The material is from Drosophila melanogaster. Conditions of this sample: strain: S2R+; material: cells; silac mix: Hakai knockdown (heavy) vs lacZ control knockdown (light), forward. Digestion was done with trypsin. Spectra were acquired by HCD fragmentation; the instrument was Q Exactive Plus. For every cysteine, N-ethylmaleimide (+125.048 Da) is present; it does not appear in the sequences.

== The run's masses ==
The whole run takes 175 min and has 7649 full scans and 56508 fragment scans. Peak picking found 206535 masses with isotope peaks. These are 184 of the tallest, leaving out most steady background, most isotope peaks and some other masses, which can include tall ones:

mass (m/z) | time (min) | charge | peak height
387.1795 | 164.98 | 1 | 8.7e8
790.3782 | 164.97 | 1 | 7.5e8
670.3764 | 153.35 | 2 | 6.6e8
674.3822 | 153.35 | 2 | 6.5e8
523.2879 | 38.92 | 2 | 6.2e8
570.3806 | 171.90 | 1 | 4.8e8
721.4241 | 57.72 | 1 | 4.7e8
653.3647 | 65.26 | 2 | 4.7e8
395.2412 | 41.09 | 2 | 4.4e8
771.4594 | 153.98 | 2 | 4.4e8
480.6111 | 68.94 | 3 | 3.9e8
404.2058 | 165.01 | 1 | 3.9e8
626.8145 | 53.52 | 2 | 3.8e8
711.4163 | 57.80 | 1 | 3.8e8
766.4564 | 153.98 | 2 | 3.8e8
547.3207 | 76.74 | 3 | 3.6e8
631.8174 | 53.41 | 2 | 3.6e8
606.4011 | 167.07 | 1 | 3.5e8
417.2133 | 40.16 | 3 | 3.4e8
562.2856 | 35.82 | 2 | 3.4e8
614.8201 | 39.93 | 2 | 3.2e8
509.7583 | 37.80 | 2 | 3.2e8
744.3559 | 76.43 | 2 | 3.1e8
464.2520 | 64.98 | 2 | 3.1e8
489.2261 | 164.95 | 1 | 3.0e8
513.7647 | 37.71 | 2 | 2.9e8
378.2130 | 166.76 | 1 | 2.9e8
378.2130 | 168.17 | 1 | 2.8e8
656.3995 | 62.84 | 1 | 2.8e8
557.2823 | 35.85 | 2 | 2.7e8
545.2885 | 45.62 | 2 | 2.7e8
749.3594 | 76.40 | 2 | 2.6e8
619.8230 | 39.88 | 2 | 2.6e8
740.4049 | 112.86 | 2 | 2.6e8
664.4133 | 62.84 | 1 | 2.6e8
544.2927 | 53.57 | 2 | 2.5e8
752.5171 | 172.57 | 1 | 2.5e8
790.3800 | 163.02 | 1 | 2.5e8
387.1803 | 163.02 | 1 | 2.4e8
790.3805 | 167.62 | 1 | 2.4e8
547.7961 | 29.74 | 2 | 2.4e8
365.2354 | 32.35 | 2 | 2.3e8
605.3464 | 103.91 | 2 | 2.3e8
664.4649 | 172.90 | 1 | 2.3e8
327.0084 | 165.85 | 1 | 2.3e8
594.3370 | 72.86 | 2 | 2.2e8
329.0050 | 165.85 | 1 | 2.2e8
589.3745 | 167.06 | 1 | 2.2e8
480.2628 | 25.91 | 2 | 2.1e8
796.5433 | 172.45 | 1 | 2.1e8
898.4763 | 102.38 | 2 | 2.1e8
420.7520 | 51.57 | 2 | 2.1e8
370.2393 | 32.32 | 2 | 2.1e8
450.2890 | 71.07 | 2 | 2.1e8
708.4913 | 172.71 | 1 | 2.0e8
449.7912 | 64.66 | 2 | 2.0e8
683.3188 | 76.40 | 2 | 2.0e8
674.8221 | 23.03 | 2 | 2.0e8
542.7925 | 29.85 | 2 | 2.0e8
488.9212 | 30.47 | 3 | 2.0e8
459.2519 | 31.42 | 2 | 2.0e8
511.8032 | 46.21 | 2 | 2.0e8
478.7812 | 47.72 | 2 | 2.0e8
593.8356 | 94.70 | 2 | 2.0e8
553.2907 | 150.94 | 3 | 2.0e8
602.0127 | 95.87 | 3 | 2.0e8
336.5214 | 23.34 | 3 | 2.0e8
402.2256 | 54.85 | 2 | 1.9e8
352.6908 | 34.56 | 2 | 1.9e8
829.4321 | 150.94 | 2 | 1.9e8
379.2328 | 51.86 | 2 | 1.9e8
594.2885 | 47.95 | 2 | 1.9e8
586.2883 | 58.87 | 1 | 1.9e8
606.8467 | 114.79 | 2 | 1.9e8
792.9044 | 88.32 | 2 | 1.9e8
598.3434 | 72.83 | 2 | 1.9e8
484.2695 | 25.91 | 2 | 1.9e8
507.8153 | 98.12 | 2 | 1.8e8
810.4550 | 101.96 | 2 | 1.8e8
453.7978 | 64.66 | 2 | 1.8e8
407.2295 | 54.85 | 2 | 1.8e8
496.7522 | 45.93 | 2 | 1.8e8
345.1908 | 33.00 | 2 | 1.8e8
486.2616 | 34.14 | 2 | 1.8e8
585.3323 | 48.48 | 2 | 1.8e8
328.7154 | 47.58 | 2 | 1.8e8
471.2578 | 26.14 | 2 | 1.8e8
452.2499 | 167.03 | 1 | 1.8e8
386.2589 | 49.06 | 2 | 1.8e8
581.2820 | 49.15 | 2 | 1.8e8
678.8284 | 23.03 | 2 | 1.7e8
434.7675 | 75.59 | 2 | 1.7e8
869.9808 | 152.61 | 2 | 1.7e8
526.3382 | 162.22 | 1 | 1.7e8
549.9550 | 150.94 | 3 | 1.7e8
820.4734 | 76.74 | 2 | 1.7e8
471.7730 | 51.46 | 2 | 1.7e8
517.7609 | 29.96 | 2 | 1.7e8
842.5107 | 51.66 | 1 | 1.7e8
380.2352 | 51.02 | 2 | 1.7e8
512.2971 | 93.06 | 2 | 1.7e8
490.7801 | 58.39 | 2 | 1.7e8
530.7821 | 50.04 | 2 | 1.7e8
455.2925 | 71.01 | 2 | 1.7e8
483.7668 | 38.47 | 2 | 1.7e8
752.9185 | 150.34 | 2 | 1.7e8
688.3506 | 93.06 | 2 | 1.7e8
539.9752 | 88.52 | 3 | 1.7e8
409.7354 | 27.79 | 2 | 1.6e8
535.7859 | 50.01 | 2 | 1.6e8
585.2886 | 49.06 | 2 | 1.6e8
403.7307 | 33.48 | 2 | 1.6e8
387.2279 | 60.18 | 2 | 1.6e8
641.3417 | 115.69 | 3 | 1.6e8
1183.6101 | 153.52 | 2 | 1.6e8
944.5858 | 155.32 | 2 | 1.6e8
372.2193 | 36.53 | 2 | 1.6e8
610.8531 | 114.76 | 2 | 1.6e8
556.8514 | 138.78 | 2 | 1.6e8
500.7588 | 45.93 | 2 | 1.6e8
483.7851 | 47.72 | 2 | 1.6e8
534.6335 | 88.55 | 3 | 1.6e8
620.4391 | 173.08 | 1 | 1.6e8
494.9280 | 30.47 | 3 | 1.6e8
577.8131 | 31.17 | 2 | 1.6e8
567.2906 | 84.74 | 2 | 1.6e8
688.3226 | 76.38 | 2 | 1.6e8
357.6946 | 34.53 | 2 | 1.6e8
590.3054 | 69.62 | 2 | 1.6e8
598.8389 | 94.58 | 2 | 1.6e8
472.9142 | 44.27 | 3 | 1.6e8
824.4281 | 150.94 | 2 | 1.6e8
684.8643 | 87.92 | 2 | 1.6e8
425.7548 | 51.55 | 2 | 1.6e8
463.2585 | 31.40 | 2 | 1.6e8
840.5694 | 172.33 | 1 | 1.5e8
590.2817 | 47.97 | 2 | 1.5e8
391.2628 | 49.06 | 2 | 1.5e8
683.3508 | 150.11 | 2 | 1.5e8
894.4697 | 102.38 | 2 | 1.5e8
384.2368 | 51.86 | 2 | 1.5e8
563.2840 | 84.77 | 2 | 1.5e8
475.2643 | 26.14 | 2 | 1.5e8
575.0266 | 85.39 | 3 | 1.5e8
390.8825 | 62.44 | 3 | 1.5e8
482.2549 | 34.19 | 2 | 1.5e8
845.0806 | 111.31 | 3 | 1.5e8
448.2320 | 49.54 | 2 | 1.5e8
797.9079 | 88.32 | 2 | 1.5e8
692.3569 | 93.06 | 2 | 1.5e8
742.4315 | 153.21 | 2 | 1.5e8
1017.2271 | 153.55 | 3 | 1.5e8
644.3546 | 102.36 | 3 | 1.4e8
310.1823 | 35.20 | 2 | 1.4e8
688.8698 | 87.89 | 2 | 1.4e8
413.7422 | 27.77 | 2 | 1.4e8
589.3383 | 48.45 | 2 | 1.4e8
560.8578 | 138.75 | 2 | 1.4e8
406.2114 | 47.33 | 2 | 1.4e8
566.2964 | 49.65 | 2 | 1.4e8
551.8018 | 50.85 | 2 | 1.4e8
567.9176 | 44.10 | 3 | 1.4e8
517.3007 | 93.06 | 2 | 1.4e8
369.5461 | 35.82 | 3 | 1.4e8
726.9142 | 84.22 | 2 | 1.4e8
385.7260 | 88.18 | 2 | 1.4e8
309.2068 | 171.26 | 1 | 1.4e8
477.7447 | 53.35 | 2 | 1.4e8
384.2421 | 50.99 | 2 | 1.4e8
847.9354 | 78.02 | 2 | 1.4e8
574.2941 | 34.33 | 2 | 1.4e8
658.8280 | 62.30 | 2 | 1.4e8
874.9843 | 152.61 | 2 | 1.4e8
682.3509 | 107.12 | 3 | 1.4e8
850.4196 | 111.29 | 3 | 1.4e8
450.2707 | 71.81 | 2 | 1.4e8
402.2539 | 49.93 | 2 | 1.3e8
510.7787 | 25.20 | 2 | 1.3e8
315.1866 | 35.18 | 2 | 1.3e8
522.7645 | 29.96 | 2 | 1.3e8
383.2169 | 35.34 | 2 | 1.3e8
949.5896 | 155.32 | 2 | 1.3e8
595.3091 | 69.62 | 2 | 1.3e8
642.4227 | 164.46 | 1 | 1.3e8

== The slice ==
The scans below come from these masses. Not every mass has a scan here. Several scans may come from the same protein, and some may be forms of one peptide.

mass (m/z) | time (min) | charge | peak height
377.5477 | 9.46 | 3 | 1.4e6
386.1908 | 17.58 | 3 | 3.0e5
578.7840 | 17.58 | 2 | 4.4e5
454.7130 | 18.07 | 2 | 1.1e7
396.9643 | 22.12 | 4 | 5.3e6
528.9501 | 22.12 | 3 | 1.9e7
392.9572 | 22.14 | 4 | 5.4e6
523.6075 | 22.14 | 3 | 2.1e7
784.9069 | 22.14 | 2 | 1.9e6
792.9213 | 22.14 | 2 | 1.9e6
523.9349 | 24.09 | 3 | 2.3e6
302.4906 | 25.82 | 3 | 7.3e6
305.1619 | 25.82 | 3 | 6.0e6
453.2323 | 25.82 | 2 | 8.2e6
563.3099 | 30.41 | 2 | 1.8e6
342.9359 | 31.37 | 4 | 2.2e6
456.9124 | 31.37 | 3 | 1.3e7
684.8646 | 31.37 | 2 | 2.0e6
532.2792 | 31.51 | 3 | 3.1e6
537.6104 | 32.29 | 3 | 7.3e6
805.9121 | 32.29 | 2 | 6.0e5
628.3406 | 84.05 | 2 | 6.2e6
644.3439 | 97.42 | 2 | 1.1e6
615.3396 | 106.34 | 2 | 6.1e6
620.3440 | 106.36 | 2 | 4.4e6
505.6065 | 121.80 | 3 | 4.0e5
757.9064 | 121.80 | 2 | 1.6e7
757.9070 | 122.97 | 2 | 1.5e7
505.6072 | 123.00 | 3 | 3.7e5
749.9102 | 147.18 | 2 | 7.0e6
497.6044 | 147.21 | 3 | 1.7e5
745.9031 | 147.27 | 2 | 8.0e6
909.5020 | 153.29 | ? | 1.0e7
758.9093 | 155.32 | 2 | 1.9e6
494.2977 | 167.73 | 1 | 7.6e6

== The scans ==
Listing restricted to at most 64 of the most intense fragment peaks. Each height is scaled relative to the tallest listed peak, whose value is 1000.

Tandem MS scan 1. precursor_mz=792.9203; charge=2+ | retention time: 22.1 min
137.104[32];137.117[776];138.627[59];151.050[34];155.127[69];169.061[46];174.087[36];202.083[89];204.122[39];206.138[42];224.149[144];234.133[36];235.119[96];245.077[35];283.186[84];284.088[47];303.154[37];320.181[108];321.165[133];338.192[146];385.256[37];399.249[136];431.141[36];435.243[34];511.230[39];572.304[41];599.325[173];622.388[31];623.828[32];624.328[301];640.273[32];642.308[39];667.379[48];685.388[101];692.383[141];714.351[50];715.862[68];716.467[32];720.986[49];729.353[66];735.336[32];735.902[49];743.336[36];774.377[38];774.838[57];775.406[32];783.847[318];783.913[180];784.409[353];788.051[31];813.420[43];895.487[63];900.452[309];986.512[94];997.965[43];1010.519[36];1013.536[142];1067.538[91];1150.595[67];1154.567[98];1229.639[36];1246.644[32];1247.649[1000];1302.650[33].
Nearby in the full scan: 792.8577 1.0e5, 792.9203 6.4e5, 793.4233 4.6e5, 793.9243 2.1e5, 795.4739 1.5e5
Interpreted peaks: y1 +K[+8.0142] = 155.13; y3 +GA = 283.19; y6 +TSQ = 599.33; y7 +D = 714.35; y8 +V = 813.42; y9 +S = 900.45; y10 +I = 1013.54; y11 +H = 1150.60; y12 +P = 1247.65; y12(2+) = 624.33; y13(2+) +K[+8.0142] = 692.38; y14(2+) +S = 735.90; b2 +NS = 202.08; b3 +K[+8.0142] = 338.19; b4 +P = 435.24; b5 +H = 572.30; b6 +I = 685.39; b9 +SVD = 986.51; b12 +TSQ = 1302.65; b14(2+) +GA = 715.86; y1-H2O = 137.12; y12-H2O = 1229.64; b3-H2O = 320.18; b3-NH3 = 321.17; b6-H2O = 667.38; a2 = 174.09; precursor-H2O(2+) = 783.91; precursor-NH3(2+) = 784.41; int(SK[+8.0142]-H2O) = 206.14; int(SK[+8.0142]) = 224.15; int(PH) = 235.12
Peptide matches:
1) NSK[+8.0142]PHISVDTSQGAK[+8.0142] (confidence 0.99)

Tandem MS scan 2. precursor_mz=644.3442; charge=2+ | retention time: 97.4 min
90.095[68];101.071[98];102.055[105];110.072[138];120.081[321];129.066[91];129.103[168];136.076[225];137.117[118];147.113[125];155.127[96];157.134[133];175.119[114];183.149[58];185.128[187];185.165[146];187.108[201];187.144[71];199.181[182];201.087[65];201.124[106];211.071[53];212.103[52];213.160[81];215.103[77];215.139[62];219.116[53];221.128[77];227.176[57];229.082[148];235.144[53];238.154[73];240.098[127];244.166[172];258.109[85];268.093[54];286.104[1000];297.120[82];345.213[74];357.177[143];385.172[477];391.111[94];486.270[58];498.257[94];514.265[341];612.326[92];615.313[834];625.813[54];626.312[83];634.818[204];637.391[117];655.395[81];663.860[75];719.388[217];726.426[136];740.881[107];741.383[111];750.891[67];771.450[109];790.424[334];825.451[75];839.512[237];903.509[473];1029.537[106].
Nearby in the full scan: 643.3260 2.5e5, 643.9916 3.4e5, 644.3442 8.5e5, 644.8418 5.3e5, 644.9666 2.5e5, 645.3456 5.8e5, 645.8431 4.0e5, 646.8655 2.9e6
Interpreted peaks: y1 +R = 175.12; y6 = 719.39; y7 +A = 790.42; y8 +I = 903.51; b2 +[+42.0106]-DA = 229.08; b3 +G = 286.10; b4 +V = 385.17; b5 +I = 498.26; b7 +AG = 626.31; y7-CH4SO = 726.43; y8-CH4SO = 839.51; b2-H2O = 211.07; b3-H2O = 268.09; a2 = 201.09; a3 = 258.11; a4 = 357.18; immonium Q = 101.07
Peptide matches:
1) [+42.0106]-DAGVIAGLQVM[+15.9949]R (confidence 0.80)

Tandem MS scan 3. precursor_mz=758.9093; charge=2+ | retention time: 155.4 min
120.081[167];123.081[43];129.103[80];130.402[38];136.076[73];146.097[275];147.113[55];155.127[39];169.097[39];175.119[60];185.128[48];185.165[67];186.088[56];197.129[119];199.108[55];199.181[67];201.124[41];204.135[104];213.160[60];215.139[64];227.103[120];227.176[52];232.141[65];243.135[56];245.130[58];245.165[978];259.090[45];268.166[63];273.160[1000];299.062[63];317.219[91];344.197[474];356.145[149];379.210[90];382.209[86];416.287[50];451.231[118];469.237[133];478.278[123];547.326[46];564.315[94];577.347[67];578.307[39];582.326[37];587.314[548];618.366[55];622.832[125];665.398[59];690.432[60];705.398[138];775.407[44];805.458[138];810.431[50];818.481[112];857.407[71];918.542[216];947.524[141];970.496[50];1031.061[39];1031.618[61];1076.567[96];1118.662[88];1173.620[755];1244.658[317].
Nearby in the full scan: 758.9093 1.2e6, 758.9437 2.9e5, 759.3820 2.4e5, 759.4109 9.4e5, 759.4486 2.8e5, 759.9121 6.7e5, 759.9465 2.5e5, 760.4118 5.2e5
Interpreted peaks: y1 +K = 147.11; y2 +G = 204.14; y3 +L = 317.22; y4 +V = 416.29; y5 +M = 547.33; y6 +A = 618.37; y7 +S = 705.40; y8 +I = 818.48; y9 +E = 947.52; y10 +E = 1076.57; y11 +P = 1173.62; y11(2+) = 587.31; y12 +A = 1244.66; y12(2+) = 622.83; b2 +[+26.0157]-VF = 273.16; b3 +A = 344.20; b9 = 970.50; y1-H2O = 129.10; y11-H2O(2+) = 578.31; a2 = 245.17; int(AP) = 169.10; int(VL-CO) = 185.17; int(PE-CO) = 199.11; int(IS) = 201.12; int(VL) = 213.16; int(EI-CO) = 215.14; int(PE) = 227.10; int(EI) = 243.14; int(EE) = 259.09; int(PEE) = 356.15; immonium F = 120.08
Peptide matches:
1) [+26.0157]-VFAPEEISAMVLGK (confidence 0.80)

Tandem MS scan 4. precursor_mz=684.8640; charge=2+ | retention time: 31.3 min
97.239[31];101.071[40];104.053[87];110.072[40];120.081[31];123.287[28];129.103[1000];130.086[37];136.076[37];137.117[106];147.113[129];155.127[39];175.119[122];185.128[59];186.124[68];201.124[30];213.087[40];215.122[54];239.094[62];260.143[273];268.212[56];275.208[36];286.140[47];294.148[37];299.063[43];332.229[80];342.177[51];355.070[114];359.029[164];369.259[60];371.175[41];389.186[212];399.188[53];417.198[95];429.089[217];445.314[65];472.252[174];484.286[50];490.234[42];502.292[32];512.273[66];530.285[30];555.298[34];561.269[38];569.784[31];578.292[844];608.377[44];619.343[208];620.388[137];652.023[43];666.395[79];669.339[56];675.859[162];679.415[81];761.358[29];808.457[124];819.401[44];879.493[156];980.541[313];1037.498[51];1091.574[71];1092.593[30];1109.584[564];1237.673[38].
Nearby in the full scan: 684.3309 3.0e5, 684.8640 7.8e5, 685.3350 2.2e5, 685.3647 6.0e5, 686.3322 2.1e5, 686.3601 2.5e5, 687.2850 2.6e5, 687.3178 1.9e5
Interpreted peaks: y1 +K = 147.11; y2 +K = 275.21; y3 +G = 332.23; y4 +L = 445.31; y5 +Y = 608.38; y6 +A = 679.42; y7 +E = 808.46; y8 +A = 879.49; y9 +T = 980.54; y10 +E = 1109.58; y10(2+) = 555.30; y11 +K = 1237.67; y11(2+) = 619.34; b2 +MK = 260.14; b3 +E = 389.19; b4 +T = 490.23; b5 +A = 561.27; b9 = 1037.50; y1-H2O = 129.10; y1-NH3 = 130.09; y10-H2O = 1091.57; b3-H2O = 371.18; precursor-H2O(2+) = 675.86; int(GK) = 186.12; immonium M = 104.05; immonium Y = 136.08
Peptide matches:
1) MKETAEAYLGKK (confidence 0.99)

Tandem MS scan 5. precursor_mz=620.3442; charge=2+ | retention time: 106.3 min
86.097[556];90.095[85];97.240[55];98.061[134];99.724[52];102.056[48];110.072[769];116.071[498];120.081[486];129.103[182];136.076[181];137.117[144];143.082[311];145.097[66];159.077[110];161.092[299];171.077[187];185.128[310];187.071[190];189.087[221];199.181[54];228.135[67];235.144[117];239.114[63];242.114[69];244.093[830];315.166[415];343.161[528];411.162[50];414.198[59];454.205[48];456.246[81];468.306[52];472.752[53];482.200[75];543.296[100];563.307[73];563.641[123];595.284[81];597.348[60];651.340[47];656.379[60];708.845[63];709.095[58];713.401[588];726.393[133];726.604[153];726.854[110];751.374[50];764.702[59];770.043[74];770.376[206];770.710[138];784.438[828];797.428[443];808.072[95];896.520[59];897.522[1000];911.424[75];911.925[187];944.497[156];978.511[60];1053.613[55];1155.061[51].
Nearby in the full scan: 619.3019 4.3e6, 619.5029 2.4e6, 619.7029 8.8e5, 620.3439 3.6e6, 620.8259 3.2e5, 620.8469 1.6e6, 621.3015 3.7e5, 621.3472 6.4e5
Interpreted peaks: y1 +R[+10.0083] = 185.13; y4 +QVM = 543.30; y5 +L = 656.38; y6 +G = 713.40; y7 +A = 784.44; y8 +I = 897.52; y10 +GV = 1053.61; b2 +DA = 187.07; b3 +G = 244.09; b4 +V = 343.16; b5 +I = 456.25; a2 = 159.08; a4 = 315.17; int(QV) = 228.14; immonium L/I = 86.10
Peptide matches:
1) DAGVIAGLQVMR[+10.0083] (confidence 0.99)

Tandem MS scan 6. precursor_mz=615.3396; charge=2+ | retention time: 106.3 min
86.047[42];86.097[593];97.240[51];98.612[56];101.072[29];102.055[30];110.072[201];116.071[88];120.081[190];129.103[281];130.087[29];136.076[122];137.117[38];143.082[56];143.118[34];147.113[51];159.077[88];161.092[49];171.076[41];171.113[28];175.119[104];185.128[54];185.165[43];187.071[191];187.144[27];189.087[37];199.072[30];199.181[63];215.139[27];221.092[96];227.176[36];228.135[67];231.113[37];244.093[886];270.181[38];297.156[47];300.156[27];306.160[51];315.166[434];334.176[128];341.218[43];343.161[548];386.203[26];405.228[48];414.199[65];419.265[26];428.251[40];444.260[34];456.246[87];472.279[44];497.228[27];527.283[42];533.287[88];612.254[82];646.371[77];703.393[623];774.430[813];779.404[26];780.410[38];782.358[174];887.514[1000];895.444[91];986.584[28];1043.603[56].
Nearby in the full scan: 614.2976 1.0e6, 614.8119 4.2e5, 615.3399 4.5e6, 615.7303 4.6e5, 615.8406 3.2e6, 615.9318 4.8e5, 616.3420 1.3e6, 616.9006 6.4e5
Compared with scan 5, the neutral mass is about 10.01 Da lighter. Recurring here: that scan's b2, b3, b4 and b5. Shifted by that mass: scan 5's y1 to 175.12, y4 to 533.29, y5 to 646.37, y6 to 703.39, y7 to 774.43.
Interpreted peaks: y1 +R = 175.12; y2 +M = 306.16; y3 +V = 405.23; y4 +Q = 533.29; y5 +L = 646.37; y6 +G = 703.39; y7 +A = 774.43; y8 +I = 887.51; y8(2+) = 444.26; y9 +V = 986.58; y10 +G = 1043.60; b2 +DA = 187.07; b3 +G = 244.09; b4 +V = 343.16; b5 +I = 456.25; b6 +A = 527.28; a2 = 159.08; a4 = 315.17; a5 = 428.25; int(GL-CO) = 143.12; int(GL) = 171.11; int(IA) = 185.13; int(QV) = 228.14; int(GVI) = 270.18; int(LQV) = 341.22; immonium L/I = 86.10; immonium Q = 101.07
Peptide matches:
1) DAGVIAGLQVMR (confidence 0.99)

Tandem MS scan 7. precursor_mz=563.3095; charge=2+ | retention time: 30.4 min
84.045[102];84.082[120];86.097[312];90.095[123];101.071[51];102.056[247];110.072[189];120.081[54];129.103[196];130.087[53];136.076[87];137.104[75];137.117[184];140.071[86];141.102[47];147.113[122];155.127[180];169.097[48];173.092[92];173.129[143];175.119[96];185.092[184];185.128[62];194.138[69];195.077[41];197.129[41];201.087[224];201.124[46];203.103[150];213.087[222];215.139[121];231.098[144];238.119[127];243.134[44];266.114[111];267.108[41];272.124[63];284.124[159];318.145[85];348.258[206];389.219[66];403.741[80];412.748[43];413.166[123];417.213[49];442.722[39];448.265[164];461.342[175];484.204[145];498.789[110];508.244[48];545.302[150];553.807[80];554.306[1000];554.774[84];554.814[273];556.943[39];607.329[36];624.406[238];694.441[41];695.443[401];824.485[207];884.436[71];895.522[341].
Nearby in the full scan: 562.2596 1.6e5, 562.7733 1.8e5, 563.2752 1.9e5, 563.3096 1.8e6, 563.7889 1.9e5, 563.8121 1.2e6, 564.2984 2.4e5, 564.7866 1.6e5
Interpreted peaks: y1 +K[+8.0142] = 155.13; y3 +GK[+8.0142] = 348.26; y4 +L = 461.34; y5 +Y = 624.41; y6 +A = 695.44; y7 +E = 824.49; y7(2+) = 412.75; y8 +A = 895.52; y8(2+) = 448.27; y9(2+) +T = 498.79; b2 +ET = 231.10; y1-H2O = 137.12; y7-H2O(2+) = 403.74; b2-H2O = 213.09; b3-H2O = 284.12; b4-H2O = 413.17; b5-H2O = 484.20; a1 = 102.06; a2 = 203.10; precursor-H2O(2+) = 554.31; int(TA) = 173.09; int(GK[+8.0142]) = 194.14; int(AE) = 201.09; int(AEA) = 272.12; immonium E-H2O = 84.05; immonium L/I = 86.10; immonium Y = 136.08
Peptide matches:
1) ETAEAYLGK[+8.0142]K[+8.0142] (confidence 0.99)

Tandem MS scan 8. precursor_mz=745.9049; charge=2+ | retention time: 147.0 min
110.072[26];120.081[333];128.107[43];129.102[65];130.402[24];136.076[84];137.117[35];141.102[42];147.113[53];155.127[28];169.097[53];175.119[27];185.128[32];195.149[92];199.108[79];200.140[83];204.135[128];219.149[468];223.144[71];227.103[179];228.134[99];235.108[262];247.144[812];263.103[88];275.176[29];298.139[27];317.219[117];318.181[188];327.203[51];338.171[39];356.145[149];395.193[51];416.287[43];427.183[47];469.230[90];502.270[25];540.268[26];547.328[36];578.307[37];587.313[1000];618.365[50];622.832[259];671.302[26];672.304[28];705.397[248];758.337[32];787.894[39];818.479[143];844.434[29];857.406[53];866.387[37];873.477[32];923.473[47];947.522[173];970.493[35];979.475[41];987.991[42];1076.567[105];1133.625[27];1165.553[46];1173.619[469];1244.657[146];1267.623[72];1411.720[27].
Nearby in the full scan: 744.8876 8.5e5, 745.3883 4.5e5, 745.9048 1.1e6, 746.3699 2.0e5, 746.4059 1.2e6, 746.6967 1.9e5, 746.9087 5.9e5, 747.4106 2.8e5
Interpreted peaks: y1 +K = 147.11; y2 +G = 204.14; y3 +L = 317.22; y4 +V = 416.29; y5 +M = 547.33; y6 +A = 618.37; y7 +S = 705.40; y8 +I = 818.48; y9 +E = 947.52; y10 +E = 1076.57; y11 +P = 1173.62; y11(2+) = 587.31; y12 +A = 1244.66; y12(2+) = 622.83; b2 +VF = 247.14; b3 +A = 318.18; y1-H2O = 129.10; y11-H2O(2+) = 578.31; a2 = 219.15; int(AP-CO) = 141.10; int(AP) = 169.10; int(PE-CO) = 199.11; int(PE) = 227.10; int(APE) = 298.14; int(PEE) = 356.15; int(APEE) = 427.18; int(PEEI) = 469.23; immonium F = 120.08
Peptide matches:
1) VFAPEEISAMVLGK (confidence 0.99)

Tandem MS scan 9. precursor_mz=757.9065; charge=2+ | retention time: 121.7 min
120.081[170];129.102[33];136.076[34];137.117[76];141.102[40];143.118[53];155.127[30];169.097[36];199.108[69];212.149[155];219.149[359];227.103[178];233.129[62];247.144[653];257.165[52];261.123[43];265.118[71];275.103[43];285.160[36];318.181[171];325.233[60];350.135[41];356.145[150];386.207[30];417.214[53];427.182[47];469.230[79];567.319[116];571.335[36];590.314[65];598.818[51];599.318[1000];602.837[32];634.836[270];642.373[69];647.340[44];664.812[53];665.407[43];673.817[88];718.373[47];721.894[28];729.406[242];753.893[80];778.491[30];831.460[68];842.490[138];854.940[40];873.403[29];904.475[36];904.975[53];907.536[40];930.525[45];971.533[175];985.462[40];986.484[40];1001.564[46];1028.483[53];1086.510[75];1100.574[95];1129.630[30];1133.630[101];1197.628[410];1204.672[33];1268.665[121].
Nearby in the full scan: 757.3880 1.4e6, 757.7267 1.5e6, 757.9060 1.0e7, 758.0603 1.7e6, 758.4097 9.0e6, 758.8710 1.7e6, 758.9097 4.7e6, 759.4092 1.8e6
Against scan 8, the neutral mass is about 24.00 Da heavier. Recurring here: scan 8's b2 and b3. Shifted by that mass: scan 8's y5 to 571.34, y6 to 642.37, y7 to 729.41, y8 to 842.49, y9 to 971.53.
Interpreted peaks: y1 +K[+8.0142] = 155.13; y2 +G = 212.15; y3 +L = 325.23; y5 +M[+15.9949]V = 571.34; y6 +A = 642.37; y7 +S = 729.41; y8 +I = 842.49; y9 +E = 971.53; y10 +E = 1100.57; y11 +P = 1197.63; y11(2+) = 599.32; y12 +A = 1268.67; y12(2+) = 634.84; b2 +VF = 247.14; b3 +A = 318.18; y1-H2O = 137.12; y7-CH4SO = 665.41; y8-CH4SO = 778.49; y9-CH4SO = 907.54; y11-CH4SO = 1133.63; y11-CH4SO(2+) = 567.32; y11-H2O(2+) = 590.31; y12-CH4SO = 1204.67; y12-CH4SO(2+) = 602.84; a2 = 219.15; int(AP-CO) = 141.10; int(AP) = 169.10; int(PE-CO) = 199.11; int(PE) = 227.10; int(PEE) = 356.15; int(M[+15.9949]VLG) = 417.21; int(APEE) = 427.18; int(PEEI) = 469.23; immonium F = 120.08
Peptide matches:
1) VFAPEEISAM[+15.9949]VLGK[+8.0142] (confidence 0.99)

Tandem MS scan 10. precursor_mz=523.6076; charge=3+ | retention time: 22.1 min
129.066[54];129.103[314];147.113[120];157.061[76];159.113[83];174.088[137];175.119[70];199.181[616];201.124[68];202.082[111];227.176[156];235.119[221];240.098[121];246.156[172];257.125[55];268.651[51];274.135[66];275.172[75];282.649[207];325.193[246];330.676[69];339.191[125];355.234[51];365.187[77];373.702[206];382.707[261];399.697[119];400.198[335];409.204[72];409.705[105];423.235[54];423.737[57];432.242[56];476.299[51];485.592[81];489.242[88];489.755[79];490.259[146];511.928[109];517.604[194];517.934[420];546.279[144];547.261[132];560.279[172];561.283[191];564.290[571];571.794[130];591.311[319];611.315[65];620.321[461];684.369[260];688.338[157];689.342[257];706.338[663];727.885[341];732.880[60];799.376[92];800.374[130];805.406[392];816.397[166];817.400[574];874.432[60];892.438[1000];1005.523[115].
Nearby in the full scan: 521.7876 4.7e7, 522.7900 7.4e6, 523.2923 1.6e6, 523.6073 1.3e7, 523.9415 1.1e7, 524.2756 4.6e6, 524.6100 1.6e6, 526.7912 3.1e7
Relative to scan 1, the neutral mass is about 16.03 Da lighter. The peaks in common include that scan's b2. Shifted by that mass, divided by the ion's charge: that scan's y13(2+) to 684.37, y14(2+) to 727.89.
Interpreted peaks: y1 +K = 147.11; y3 +GA = 275.17; y5 +SQ = 490.26; y6 +T = 591.31; y7 +D = 706.34; y8 +V = 805.41; y9 +S = 892.44; y10 +I = 1005.52; y11(2+) +H = 571.79; y12(2+) +P = 620.32; y13(2+) +K = 684.37; y14(2+) +S = 727.89; y14(3+) = 485.59; b2 +NS = 202.08; b5 +KPH = 564.29; b5(2+) = 282.65; b6(2+) +I = 339.19; b7(2+) +S = 382.71; b8(2+) +V = 432.24; b9(2+) +D = 489.76; y1-H2O = 129.10; y2-NH3 = 201.12; y9-H2O = 874.43; y12-H2O(2+) = 611.32; b5-H2O = 546.28; b5-NH3 = 547.26; b5-NH3(2+) = 274.14; b6-NH3(2+) = 330.68; b7-H2O(2+) = 373.70; b8-H2O(2+) = 423.24; a2 = 174.09; precursor-H2O(3+) = 517.60; precursor-NH3(3+) = 517.93; int(GA) = 129.07; int(PH) = 235.12; int(QGA) = 257.13; int(KPHI) = 476.30; b8-H2O(2+)+i = 423.74
Peptide matches:
1) NSKPHISVDTSQGAK (confidence 0.99)

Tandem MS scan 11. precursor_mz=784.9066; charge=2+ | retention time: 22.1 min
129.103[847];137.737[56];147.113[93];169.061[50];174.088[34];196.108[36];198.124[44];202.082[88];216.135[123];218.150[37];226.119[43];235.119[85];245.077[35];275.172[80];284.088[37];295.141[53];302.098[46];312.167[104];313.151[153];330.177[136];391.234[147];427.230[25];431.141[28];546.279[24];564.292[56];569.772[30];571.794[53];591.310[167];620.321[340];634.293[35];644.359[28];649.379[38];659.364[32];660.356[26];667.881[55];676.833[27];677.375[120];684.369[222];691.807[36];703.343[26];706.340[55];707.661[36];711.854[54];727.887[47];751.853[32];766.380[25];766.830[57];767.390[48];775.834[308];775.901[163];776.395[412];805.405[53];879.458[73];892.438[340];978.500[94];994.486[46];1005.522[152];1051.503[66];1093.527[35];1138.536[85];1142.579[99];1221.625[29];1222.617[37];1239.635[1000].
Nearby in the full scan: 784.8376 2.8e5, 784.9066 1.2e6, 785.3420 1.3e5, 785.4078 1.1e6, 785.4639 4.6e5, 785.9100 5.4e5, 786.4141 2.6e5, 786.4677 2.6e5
Same neutral mass as scan 10, at another charge and at about the same time. Recurring here: scan 10's y7, y8, y9, y10, y11(2+), y12(2+), y13(2+) and y14(2+).
Interpreted peaks: y1 +K = 147.11; y2 +A = 218.15; y3 +G = 275.17; y6 +TSQ = 591.31; y7 +D = 706.34; y8 +V = 805.41; y9 +S = 892.44; y10 +I = 1005.52; y11 +H = 1142.58; y11(2+) = 571.79; y12 +P = 1239.64; y12(2+) = 620.32; y13(2+) +K = 684.37; y14(2+) +S = 727.89; b2 +NS = 202.08; b3 +K = 330.18; b4 +P = 427.23; b5 +H = 564.29; b6 +I = 677.38; b9 +SVD = 978.50; b14(2+) = 711.85; y1-H2O = 129.10; y12-H2O = 1221.63; y12-NH3 = 1222.62; b3-H2O = 312.17; b3-NH3 = 313.15; b5-H2O = 546.28; b6-H2O = 659.36; b14-NH3(2+) = 703.34; a2 = 174.09; a6 = 649.38; precursor-H2O(2+) = 775.90; precursor-NH3(2+) = 776.40; int(SK-H2O) = 198.12; int(SK) = 216.14; int(PH) = 235.12
Peptide matches:
1) NSKPHISVDTSQGAK (confidence 0.99)

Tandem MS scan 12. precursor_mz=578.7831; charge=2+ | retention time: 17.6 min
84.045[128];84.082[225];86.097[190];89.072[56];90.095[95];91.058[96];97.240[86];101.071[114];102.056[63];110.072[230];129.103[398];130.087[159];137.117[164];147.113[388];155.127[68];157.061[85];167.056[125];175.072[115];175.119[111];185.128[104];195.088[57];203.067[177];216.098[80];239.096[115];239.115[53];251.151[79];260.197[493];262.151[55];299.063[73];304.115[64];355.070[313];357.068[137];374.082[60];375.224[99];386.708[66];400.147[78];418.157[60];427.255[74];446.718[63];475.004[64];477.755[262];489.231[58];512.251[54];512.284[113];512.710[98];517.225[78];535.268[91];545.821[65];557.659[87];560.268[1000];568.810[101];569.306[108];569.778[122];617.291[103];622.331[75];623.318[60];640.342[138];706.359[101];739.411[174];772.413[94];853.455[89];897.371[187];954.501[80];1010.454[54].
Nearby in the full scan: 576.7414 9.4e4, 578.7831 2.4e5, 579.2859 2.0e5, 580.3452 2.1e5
Interpreted peaks: y1 +K = 147.11; y2 +I = 260.20; y3 +D = 375.22; y4 +H = 512.28; y5 +Q = 640.34; y6 +V = 739.41; y7 +N = 853.46; y8 +T = 954.50; y8(2+) = 477.76; y9(2+) +D = 535.27; b2 +SD = 203.07; b3 +T = 304.12; b4 +N = 418.16; b5 +V = 517.23; b8 +QHD = 897.37; b9 +I = 1010.45; y1-H2O = 129.10; y1-NH3 = 130.09; y5-H2O = 622.33; y5-NH3 = 623.32; b4-H2O = 400.15; a2 = 175.07; a5 = 489.23; precursor-H2O(2+) = 569.78; int(TN) = 216.10; immonium Q-NH3 = 84.05; immonium K-NH3 = 84.08; immonium L/I = 86.10; immonium Q = 101.07; immonium H = 110.07
Peptide matches:
1) SDTNVQHDIK (confidence 0.99)

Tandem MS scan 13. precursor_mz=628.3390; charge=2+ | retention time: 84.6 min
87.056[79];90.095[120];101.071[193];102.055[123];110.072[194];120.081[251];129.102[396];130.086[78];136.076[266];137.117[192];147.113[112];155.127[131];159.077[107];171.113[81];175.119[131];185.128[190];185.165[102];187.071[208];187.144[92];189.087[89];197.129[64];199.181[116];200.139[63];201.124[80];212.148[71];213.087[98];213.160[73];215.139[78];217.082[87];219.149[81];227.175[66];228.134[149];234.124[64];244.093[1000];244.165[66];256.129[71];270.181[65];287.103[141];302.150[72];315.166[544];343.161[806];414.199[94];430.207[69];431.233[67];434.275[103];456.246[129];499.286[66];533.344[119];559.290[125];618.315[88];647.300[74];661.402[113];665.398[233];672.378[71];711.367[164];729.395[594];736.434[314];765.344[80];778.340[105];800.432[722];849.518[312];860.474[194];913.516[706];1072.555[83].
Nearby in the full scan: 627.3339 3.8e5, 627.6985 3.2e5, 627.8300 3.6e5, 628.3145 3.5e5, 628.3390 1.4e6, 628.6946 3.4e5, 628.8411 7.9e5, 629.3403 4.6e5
Against scan 5, the neutral mass is about 15.99 Da heavier. The peaks in common include that scan's b2, b3, b4, b5 and y1. Moved by the same mass: that scan's y4 to 559.29, y5 to 672.38, y6 to 729.40, y7 to 800.43, y8 to 913.52.
Interpreted peaks: y1 +R[+10.0083] = 185.13; y3 +VM[+15.9949] = 431.23; y4 +Q = 559.29; y5 +L = 672.38; y6 +G = 729.40; y7 +A = 800.43; y8 +I = 913.52; b2 +DA = 187.07; b3 +G = 244.09; b4 +V = 343.16; b5 +I = 456.25; y6-CH4SO = 665.40; y7-CH4SO = 736.43; y8-CH4SO = 849.52; a2 = 159.08; a4 = 315.17; int(GL) = 171.11; int(VI-CO) = 185.17; int(QV-CO) = 200.14; int(VI) = 213.16; int(QV) = 228.13; int(GVI) = 270.18; immonium Q = 101.07
Peptide matches:
1) DAGVIAGLQVM[+15.9949]R[+10.0083] (confidence 0.99)

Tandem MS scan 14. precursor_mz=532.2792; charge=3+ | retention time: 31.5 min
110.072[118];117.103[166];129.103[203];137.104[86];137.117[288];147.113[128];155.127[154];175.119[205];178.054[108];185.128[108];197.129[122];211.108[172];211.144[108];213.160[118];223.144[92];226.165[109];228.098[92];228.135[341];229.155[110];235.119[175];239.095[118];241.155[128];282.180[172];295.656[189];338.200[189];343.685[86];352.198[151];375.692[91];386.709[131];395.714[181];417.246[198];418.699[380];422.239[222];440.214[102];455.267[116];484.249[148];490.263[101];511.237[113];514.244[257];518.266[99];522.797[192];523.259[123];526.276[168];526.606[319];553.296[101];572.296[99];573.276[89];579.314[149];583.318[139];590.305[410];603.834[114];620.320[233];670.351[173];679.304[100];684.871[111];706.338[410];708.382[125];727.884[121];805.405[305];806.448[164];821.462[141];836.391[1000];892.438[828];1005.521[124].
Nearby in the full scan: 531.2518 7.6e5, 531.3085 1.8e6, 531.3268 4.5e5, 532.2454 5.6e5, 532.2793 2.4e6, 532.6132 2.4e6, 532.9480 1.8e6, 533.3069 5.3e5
Compared with scan 10, this peptide measures about 26.01 Da heavier. Shared peaks include that scan's y1, y5, y7, y8, y9, y10, y12(2+) and y14(2+). Moved by the same mass, divided by the ion's charge: that scan's b2 to 228.10, b5 to 590.31, b5(2+) to 295.66, b6(2+) to 352.20, b7(2+) to 395.71.
Interpreted peaks: y1 +K = 147.11; y5 = 490.26; y7 +DT = 706.34; y8 +V = 805.41; y9 +S = 892.44; y10 +I = 1005.52; y12(2+) +PH = 620.32; y14(2+) +SK = 727.88; b2 +[+26.0157]-NS = 228.10; b5 +KPH = 590.31; b5(2+) = 295.66; b6(2+) +I = 352.20; b7(2+) +S = 395.71; y1-H2O = 129.10; b5-H2O = 572.30; b5-NH3 = 573.28; b6-NH3(2+) = 343.69; b7-H2O(2+) = 386.71; precursor-H2O(3+) = 526.28; precursor-NH3(3+) = 526.61; immonium H = 110.07
Peptide matches:
1) [+26.0157]-NSKPHISVDTSQGAK (confidence 0.85)

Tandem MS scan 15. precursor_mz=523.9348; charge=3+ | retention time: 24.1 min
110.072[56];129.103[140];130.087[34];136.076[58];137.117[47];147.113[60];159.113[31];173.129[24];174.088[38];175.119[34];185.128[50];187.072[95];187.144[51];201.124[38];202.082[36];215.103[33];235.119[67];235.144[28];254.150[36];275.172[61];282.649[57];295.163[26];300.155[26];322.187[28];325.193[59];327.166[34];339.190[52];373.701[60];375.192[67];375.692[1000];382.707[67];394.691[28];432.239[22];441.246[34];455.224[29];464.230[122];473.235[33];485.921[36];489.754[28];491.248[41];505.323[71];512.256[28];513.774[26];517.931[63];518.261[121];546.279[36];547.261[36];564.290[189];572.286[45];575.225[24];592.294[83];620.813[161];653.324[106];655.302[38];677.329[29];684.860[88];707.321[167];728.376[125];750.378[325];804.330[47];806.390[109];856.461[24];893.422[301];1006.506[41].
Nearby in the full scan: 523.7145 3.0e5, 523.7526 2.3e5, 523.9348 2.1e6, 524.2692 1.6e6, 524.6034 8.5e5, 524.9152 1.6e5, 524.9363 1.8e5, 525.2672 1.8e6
Relative to scan 10, the neutral mass is about 0.98 Da heavier. Recurring here: scan 10's b5, b5(2+), b6(2+), b7(2+), b8(2+), b9(2+), y1 and y3. Moved by the same mass: scan 10's y5 to 491.25, y6 to 592.29, y7 to 707.32, y8 to 806.39, y9 to 893.42.
Interpreted peaks: y1 +K = 147.11; y3 +GA = 275.17; y5 +SQ[+0.9840] = 491.25; y6 +T = 592.29; y7 +D = 707.32; y8 +V = 806.39; y9 +S = 893.42; y10 +I = 1006.51; y11(2+) +H = 572.29; y12(2+) +P = 620.81; y13(2+) +K = 684.86; y14(2+) +S = 728.38; y14(3+) = 485.92; b2 +NS = 202.08; b5 +KPH = 564.29; b5(2+) = 282.65; b6(2+) +I = 339.19; b7(2+) +S = 382.71; b8(2+) +V = 432.24; b9(2+) +D = 489.75; y1-H2O = 129.10; y1-NH3 = 130.09; y2-NH3 = 201.12; y5-H2O = 473.24; y8-H2O(2+) = 394.69; b5-H2O = 546.28; b5-NH3 = 547.26; b7-H2O(2+) = 373.70; a2 = 174.09; precursor-H2O(3+) = 517.93; precursor-NH3(3+) = 518.26; int(Q[+0.9840]G) = 187.07; int(VD) = 215.10; int(PH) = 235.12; immonium H = 110.07
Peptide matches:
1) NSKPHISVDTSQ[+0.9840]GAK (confidence 0.98)

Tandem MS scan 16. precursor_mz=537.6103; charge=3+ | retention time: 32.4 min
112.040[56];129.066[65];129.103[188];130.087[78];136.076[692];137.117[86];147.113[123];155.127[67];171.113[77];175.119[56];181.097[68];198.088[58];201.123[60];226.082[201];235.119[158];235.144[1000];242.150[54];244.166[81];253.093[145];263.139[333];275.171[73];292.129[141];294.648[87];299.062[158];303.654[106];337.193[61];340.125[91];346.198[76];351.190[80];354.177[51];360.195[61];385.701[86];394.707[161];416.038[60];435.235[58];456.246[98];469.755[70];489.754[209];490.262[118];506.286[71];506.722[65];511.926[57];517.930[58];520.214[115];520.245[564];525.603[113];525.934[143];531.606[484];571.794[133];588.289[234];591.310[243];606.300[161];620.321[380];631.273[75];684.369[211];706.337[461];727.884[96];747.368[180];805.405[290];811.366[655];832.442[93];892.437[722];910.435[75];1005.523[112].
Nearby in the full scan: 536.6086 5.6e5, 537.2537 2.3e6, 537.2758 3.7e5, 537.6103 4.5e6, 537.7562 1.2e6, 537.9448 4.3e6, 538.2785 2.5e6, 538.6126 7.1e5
Against scan 10, this peptide measures about 42.01 Da heavier. The peaks in common include scan 10's y7, y8, y9, y10, y11(2+), y12(2+), y13(2+) and y14(2+). Moved by the same mass, divided by the ion's charge: that scan's b5 to 606.30, b5(2+) to 303.65, b6(2+) to 360.20.
Interpreted peaks: y1 +K = 147.11; y3 +GA = 275.17; y5 +SQ = 490.26; y6 +T = 591.31; y7 +D = 706.34; y8 +V = 805.41; y9 +S = 892.44; y10 +I = 1005.52; y11(2+) +H = 571.79; y12(2+) +P = 620.32; y13(2+) +K = 684.37; y14(2+) +S = 727.88; b5 = 606.30; b5(2+) = 303.65; b6(2+) +I = 360.20; y1-H2O = 129.10; y1-NH3 = 130.09; y2-NH3 = 201.12; b2-H2O = 226.08; b3-H2O = 354.18; b5-H2O = 588.29; b5-H2O(2+) = 294.65; b6-H2O(2+) = 351.19; b7-H2O(2+) = 394.71; a1 = 129.07; precursor-H2O(3+) = 531.61; int(PH) = 235.12; int(PHIS) = 435.24
Peptide matches:
1) [+42.0106]-NSKPHISVDTSQGAK (confidence 0.85)

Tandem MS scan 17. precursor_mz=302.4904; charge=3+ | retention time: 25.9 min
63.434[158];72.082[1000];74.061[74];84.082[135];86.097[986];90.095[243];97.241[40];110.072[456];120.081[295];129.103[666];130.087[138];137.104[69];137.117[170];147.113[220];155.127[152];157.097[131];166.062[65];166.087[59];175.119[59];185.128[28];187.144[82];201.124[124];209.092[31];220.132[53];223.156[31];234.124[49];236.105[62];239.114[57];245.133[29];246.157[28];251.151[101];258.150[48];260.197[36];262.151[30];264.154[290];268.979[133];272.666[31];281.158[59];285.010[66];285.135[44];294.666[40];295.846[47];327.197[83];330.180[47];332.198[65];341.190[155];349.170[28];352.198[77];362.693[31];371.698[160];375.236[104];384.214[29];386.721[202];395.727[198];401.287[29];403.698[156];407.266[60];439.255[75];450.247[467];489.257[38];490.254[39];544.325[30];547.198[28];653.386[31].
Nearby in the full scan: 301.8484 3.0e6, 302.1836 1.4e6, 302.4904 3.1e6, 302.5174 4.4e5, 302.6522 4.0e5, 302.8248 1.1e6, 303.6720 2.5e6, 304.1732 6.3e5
Interpreted peaks: y1 +K = 147.11; y1(2+) = 74.06; y2 +I = 260.20; y3 +F = 407.27; y4 +H = 544.33; y4(2+) = 272.67; y5(2+) +D = 330.18; y6(2+) +M[+15.9949] = 403.70; y1-H2O = 129.10; y1-NH3 = 130.09; y4-NH3(2+) = 264.15; y6-CH4SO(2+) = 371.70; precursor-CH4SO(3+) = 281.16; int(HF) = 285.14; int(M[+15.9949]DHF) = 547.20; immonium V = 72.08; immonium K-NH3 = 84.08; immonium L/I = 86.10; immonium H = 110.07; immonium F = 120.08
Peptide matches:
1) VM[+15.9949]DHFIK (confidence 0.99)

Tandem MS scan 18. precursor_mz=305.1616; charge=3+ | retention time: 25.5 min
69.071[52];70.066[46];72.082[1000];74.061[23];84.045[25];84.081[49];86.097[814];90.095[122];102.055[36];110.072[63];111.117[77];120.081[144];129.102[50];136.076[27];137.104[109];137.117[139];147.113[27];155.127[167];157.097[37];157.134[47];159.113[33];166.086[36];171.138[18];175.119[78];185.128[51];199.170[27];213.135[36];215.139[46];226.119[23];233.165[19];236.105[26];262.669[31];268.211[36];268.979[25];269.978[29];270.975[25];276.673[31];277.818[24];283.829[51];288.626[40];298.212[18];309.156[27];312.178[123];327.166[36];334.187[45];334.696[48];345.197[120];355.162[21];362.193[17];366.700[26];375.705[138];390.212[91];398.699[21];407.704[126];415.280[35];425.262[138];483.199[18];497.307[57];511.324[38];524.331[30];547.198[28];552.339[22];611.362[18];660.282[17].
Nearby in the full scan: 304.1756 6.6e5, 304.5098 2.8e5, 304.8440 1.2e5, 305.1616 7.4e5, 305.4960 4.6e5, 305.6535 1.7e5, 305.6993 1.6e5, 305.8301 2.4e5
Relative to scan 17, this peptide measures about 8.01 Da heavier. Moved by the same mass, divided by the ion's charge: scan 17's y1 to 155.13, y2 to 268.21, y3 to 415.28, y4 to 552.34, y4(2+) to 276.67.
Interpreted peaks: y1 +K[+8.0142] = 155.13; y2 +I = 268.21; y3 +F = 415.28; y4 +H = 552.34; y4(2+) = 276.67; y5(2+) +D = 334.19; y6(2+) +M[+15.9949] = 407.70; y1-H2O = 137.12; y6-CH4SO(2+) = 375.71; y6-H2O(2+) = 398.70; precursor-CH4SO(3+) = 283.83; int(M[+15.9949]DHF) = 547.20; immonium V = 72.08; immonium L/I = 86.10; immonium H = 110.07; immonium F = 120.08
Peptide matches:
1) VM[+15.9949]DHFIK[+8.0142] (confidence 0.85)

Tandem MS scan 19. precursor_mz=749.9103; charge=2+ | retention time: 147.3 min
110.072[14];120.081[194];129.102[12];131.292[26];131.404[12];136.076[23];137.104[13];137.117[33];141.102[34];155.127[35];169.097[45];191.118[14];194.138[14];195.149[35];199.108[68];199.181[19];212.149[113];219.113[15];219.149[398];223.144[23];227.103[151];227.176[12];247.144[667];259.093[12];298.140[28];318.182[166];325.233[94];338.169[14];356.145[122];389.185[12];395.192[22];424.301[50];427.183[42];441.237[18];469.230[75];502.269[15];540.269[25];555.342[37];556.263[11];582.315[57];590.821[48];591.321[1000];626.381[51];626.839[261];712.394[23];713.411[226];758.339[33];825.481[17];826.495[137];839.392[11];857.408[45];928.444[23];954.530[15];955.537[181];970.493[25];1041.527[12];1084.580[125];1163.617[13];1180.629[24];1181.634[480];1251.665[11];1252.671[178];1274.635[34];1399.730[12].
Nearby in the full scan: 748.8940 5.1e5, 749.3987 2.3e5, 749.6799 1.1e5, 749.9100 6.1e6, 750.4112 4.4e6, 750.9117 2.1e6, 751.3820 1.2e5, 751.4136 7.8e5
Relative to scan 8, this peptide measures about 8.01 Da heavier. The peaks in common include that scan's b2 and b3. Shifted by that mass: scan 8's y1 to 155.13, y2 to 212.15, y3 to 325.23, y4 to 424.30, y5 to 555.34.
Interpreted peaks: y1 +K[+8.0142] = 155.13; y2 +G = 212.15; y3 +L = 325.23; y4 +V = 424.30; y5 +M = 555.34; y6 +A = 626.38; y7 +S = 713.41; y8 +I = 826.50; y9 +E = 955.54; y10 +E = 1084.58; y11 +P = 1181.63; y11(2+) = 591.32; y12 +A = 1252.67; y12(2+) = 626.84; y13 +F = 1399.73; b2 +VF = 247.14; b3 +A = 318.18; y1-H2O = 137.12; y2-H2O = 194.14; y11-H2O = 1163.62; y11-H2O(2+) = 582.32; a2 = 219.15; int(AP-CO) = 141.10; int(AP) = 169.10; int(FA-CO) = 191.12; int(PE-CO) = 199.11; int(FA) = 219.11; int(PE) = 227.10; int(EE) = 259.09; int(APE) = 298.14; int(PEE) = 356.15; int(SAMV) = 389.19; int(APEE) = 427.18; int(PEEI) = 469.23; int(PEEIS) = 556.26; immonium F = 120.08
Peptide matches:
1) VFAPEEISAMVLGK[+8.0142] (confidence 0.99)

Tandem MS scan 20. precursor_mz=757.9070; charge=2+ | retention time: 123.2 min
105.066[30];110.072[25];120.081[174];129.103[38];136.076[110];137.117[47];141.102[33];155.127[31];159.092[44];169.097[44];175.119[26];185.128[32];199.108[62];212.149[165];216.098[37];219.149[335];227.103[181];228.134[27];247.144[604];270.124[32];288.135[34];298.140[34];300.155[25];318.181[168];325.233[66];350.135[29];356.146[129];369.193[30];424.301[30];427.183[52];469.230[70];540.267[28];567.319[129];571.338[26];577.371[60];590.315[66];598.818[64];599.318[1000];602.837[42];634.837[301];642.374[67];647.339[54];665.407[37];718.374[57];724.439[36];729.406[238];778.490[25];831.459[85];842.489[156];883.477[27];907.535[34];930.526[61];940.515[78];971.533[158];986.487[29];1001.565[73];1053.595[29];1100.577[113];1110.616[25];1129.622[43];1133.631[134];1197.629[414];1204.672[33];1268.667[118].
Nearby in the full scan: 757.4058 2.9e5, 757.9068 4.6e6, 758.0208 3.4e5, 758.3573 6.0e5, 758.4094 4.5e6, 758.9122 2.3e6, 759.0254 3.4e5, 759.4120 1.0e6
The same precursor as scan 9. Shared peaks include that scan's y7, y8, y9, y10, y11, y11(2+), y12 and y12(2+).
Interpreted peaks: y1 +K[+8.0142] = 155.13; y2 +G = 212.15; y3 +L = 325.23; y4 +V = 424.30; y5 +M[+15.9949] = 571.34; y6 +A = 642.37; y7 +S = 729.41; y8 +I = 842.49; y9 +E = 971.53; y10 +E = 1100.58; y11 +P = 1197.63; y11(2+) = 599.32; y12 +A = 1268.67; y12(2+) = 634.84; b2 +VF = 247.14; b3 +A = 318.18; y1-H2O = 137.12; y7-CH4SO = 665.41; y8-CH4SO = 778.49; y9-CH4SO = 907.54; y11-CH4SO = 1133.63; y11-CH4SO(2+) = 567.32; y11-H2O(2+) = 590.32; y12-CH4SO = 1204.67; y12-CH4SO(2+) = 602.84; a2 = 219.15; int(AP-CO) = 141.10; int(AP) = 169.10; int(PE-CO) = 199.11; int(PE) = 227.10; int(APE) = 298.14; int(PEE) = 356.15; int(APEE) = 427.18; int(PEEI) = 469.23; immonium F = 120.08
Peptide matches:
1) VFAPEEISAM[+15.9949]VLGK[+8.0142] (confidence 0.99)

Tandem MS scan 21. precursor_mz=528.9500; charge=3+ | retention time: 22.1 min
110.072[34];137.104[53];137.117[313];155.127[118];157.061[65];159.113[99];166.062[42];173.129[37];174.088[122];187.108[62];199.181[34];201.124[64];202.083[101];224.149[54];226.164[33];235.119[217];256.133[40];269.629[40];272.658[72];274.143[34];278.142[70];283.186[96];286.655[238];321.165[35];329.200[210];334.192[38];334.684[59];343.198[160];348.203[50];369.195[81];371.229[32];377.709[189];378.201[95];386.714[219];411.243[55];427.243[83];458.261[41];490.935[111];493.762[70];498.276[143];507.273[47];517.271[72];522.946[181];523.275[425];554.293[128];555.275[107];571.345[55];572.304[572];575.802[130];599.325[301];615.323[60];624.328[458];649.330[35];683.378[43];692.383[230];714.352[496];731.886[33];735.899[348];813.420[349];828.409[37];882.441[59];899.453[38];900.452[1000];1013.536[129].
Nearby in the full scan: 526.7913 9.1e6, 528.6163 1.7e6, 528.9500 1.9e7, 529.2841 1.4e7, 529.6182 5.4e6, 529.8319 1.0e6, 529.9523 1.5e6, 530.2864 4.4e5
Same neutral mass as scan 1, at another charge and at about the same time. The peaks in common include that scan's y6, y7, y8, y9, y10, y12(2+), y13(2+) and y14(2+).
Interpreted peaks: y1 +K[+8.0142] = 155.13; y2 +A = 226.16; y3 +G = 283.19; y4 +Q = 411.24; y5 +S = 498.28; y6 +T = 599.33; y7 +D = 714.35; y8 +V = 813.42; y9 +S = 900.45; y10 +I = 1013.54; y10(2+) = 507.27; y11(2+) +H = 575.80; y12(2+) +P = 624.33; y13(2+) +K[+8.0142] = 692.38; y14(2+) +S = 735.90; y14(3+) = 490.94; b2 +NS = 202.08; b5 +K[+8.0142]PH = 572.30; b5(2+) = 286.66; b6(2+) +I = 343.20; b7(2+) +S = 386.71; b9(2+) +VD = 493.76; y1-H2O = 137.12; y9-H2O = 882.44; y12-H2O(2+) = 615.32; y13-H2O(2+) = 683.38; b3-NH3 = 321.17; b5-H2O = 554.29; b5-NH3 = 555.28; b5-NH3(2+) = 278.14; b6-H2O(2+) = 334.19; b6-NH3(2+) = 334.68; b7-H2O(2+) = 377.71; b7-NH3(2+) = 378.20; b8-H2O(2+) = 427.24; a2 = 174.09; precursor-H2O(3+) = 522.95; precursor-NH3(3+) = 523.28; int(SV-CO) = 159.11; int(IS-CO) = 173.13; int(SV) = 187.11; int(IS) = 201.12; int(SK[+8.0142]) = 224.15; int(PH) = 235.12; int(PHI) = 348.20; int(K[+8.0142]PH) = 371.23; int(SK[+8.0142]PH) = 458.26; int(PHISVD) = 649.33; immonium H = 110.07
Peptide matches:
1) NSK[+8.0142]PHISVDTSQGAK[+8.0142] (confidence 0.99)

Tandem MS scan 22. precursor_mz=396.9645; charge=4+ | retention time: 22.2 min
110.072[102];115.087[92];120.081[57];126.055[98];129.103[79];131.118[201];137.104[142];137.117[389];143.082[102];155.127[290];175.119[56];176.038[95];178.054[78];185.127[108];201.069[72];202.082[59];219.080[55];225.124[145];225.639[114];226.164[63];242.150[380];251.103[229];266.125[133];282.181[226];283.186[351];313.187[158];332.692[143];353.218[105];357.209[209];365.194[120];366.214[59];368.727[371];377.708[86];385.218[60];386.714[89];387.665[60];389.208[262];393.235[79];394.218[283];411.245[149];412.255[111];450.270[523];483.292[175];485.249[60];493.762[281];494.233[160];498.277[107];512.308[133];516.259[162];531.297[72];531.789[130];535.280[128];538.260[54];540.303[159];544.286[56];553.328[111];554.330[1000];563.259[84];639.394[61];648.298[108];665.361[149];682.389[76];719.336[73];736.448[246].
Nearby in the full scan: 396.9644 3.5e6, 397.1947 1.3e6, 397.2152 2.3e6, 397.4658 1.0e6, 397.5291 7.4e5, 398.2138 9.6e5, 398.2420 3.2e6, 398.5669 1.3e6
The same neutral mass as scan 21, at another charge and at about the same time. Recurring here: that scan's b2, b7(2+), b9(2+), y1, y2, y3, y4 and y5.
Interpreted peaks: y1 +K[+8.0142] = 155.13; y2 +A = 226.16; y3 +G = 283.19; y4 +Q = 411.25; y5 +S = 498.28; b2 +NS = 202.08; b7(2+) = 386.71; b9(2+) +VD = 493.76; b10(2+) +T = 544.29; y1-H2O = 137.12; y4-H2O = 393.24; y4-NH3 = 394.22; b7-H2O(2+) = 377.71; b9-NH3(2+) = 485.25; b10-H2O(2+) = 535.28; immonium H = 110.07
Peptide matches:
1) NSK[+8.0142]PHISVDTSQGAK[+8.0142] (confidence 0.99)

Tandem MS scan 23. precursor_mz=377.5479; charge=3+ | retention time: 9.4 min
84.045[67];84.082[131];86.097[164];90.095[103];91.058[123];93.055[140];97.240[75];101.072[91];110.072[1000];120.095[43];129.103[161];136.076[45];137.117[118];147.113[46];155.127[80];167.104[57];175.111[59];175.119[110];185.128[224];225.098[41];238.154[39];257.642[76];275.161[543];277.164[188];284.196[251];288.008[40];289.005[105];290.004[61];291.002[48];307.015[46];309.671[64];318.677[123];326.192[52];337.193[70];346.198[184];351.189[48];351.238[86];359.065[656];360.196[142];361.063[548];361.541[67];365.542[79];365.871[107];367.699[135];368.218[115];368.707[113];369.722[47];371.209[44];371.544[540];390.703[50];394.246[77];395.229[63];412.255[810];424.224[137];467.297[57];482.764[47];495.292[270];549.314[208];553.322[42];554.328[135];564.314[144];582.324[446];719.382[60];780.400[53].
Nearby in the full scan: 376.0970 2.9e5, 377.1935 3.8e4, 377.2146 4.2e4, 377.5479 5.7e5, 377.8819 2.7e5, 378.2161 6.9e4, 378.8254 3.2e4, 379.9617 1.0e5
Interpreted peaks: y1 +R[+10.0083] = 185.13; y2 +V = 284.20; y3 +Q = 412.26; y4 +H = 549.31; y4(2+) = 275.16; y5(2+) +S = 318.68; y7 +SG = 780.40; y7(2+) = 390.70; y9(2+) +AL = 482.76; b2 +R[+10.0083]A = 238.15; b3 +L = 351.24; b5 +SG = 495.29; b6 +S = 582.32; b7 +H = 719.38; b7(2+) = 360.20; b8(2+) +Q = 424.22; y3-H2O = 394.25; y3-NH3 = 395.23; y5-H2O(2+) = 309.67; b6-H2O = 564.31; b7-H2O(2+) = 351.19; a5 = 467.30; a6 = 554.33; precursor-H2O(3+) = 371.54; int(SH) = 225.10; immonium Q-NH3 = 84.05; immonium L/I = 86.10; immonium Q = 101.07; immonium H = 110.07
Peptide matches:
1) R[+10.0083]ALSGSHQVR[+10.0083] (confidence 0.99)

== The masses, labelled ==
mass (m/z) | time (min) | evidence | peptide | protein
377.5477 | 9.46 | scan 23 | R[+10.0083]ALSGSHQVR[+10.0083] | Hsc70-3
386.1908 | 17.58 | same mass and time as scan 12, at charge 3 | SDTNVQHDIK | Hsc70-3
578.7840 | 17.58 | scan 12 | SDTNVQHDIK | Hsc70-3
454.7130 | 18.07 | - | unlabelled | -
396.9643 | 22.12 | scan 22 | NSK[+8.0142]PHISVDTSQGAK[+8.0142] | Hsc70-3
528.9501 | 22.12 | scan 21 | NSK[+8.0142]PHISVDTSQGAK[+8.0142] | Hsc70-3
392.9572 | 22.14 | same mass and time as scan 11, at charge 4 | NSKPHISVDTSQGAK | Hsc70-3
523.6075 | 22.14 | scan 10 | NSKPHISVDTSQGAK | Hsc70-3
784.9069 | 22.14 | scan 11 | NSKPHISVDTSQGAK | Hsc70-3
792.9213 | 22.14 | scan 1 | NSK[+8.0142]PHISVDTSQGAK[+8.0142] | Hsc70-3
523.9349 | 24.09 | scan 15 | NSKPHISVDTSQ[+0.9840]GAK | Hsc70-3
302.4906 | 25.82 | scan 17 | VM[+15.9949]DHFIK | Hsc70-3
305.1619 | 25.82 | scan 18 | VM[+15.9949]DHFIK[+8.0142] | Hsc70-3
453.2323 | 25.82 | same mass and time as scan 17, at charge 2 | VM[+15.9949]DHFIK | Hsc70-3
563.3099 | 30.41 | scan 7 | ETAEAYLGK[+8.0142]K[+8.0142] | Hsc70-3
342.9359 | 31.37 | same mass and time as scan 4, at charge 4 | MKETAEAYLGKK | Hsc70-3
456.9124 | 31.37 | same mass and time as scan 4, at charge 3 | MKETAEAYLGKK | Hsc70-3
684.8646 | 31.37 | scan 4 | MKETAEAYLGKK | Hsc70-3
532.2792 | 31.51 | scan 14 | [+26.0157]-NSKPHISVDTSQGAK | Hsc70-3
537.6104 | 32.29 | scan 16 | [+42.0106]-NSKPHISVDTSQGAK | Hsc70-3
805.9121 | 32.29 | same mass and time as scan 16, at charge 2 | [+42.0106]-NSKPHISVDTSQGAK | Hsc70-3
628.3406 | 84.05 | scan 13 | DAGVIAGLQVM[+15.9949]R[+10.0083] | Hsc70-3
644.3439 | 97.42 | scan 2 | [+42.0106]-DAGVIAGLQVM[+15.9949]R (uncertain) | Hsc70-3, if the peptide is right
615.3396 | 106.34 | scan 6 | DAGVIAGLQVMR | Hsc70-3
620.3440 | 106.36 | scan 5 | DAGVIAGLQVMR[+10.0083] | Hsc70-3
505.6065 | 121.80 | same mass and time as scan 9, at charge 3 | VFAPEEISAM[+15.9949]VLGK[+8.0142] | Hsc70-3
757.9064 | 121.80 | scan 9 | VFAPEEISAM[+15.9949]VLGK[+8.0142] | Hsc70-3
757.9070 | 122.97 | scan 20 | VFAPEEISAM[+15.9949]VLGK[+8.0142] | Hsc70-3
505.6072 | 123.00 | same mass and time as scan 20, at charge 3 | VFAPEEISAM[+15.9949]VLGK[+8.0142] | Hsc70-3
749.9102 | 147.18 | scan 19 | VFAPEEISAMVLGK[+8.0142] | Hsc70-3
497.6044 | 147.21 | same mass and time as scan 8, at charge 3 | VFAPEEISAMVLGK | Hsc70-3
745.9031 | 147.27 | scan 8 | VFAPEEISAMVLGK | Hsc70-3
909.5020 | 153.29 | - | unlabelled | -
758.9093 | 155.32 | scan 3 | [+26.0157]-VFAPEEISAMVLGK (uncertain) | Hsc70-3, if the peptide is right
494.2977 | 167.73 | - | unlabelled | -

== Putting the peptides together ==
- Scans 1, 4, 5, 6, 7, 8, 9, 10, 11, 12, 13, 14, 15, 16, 17, 18, 19, 20, 21, 22 and 23: 8 peptides of Endoplasmic reticulum chaperone BiP (Hsc70-3, P29844). These scans cover residues 105-114, 124-164, 186-197, 262-268 and 297-306 of its 656 residues. Scans 2 and 3 may belong here too.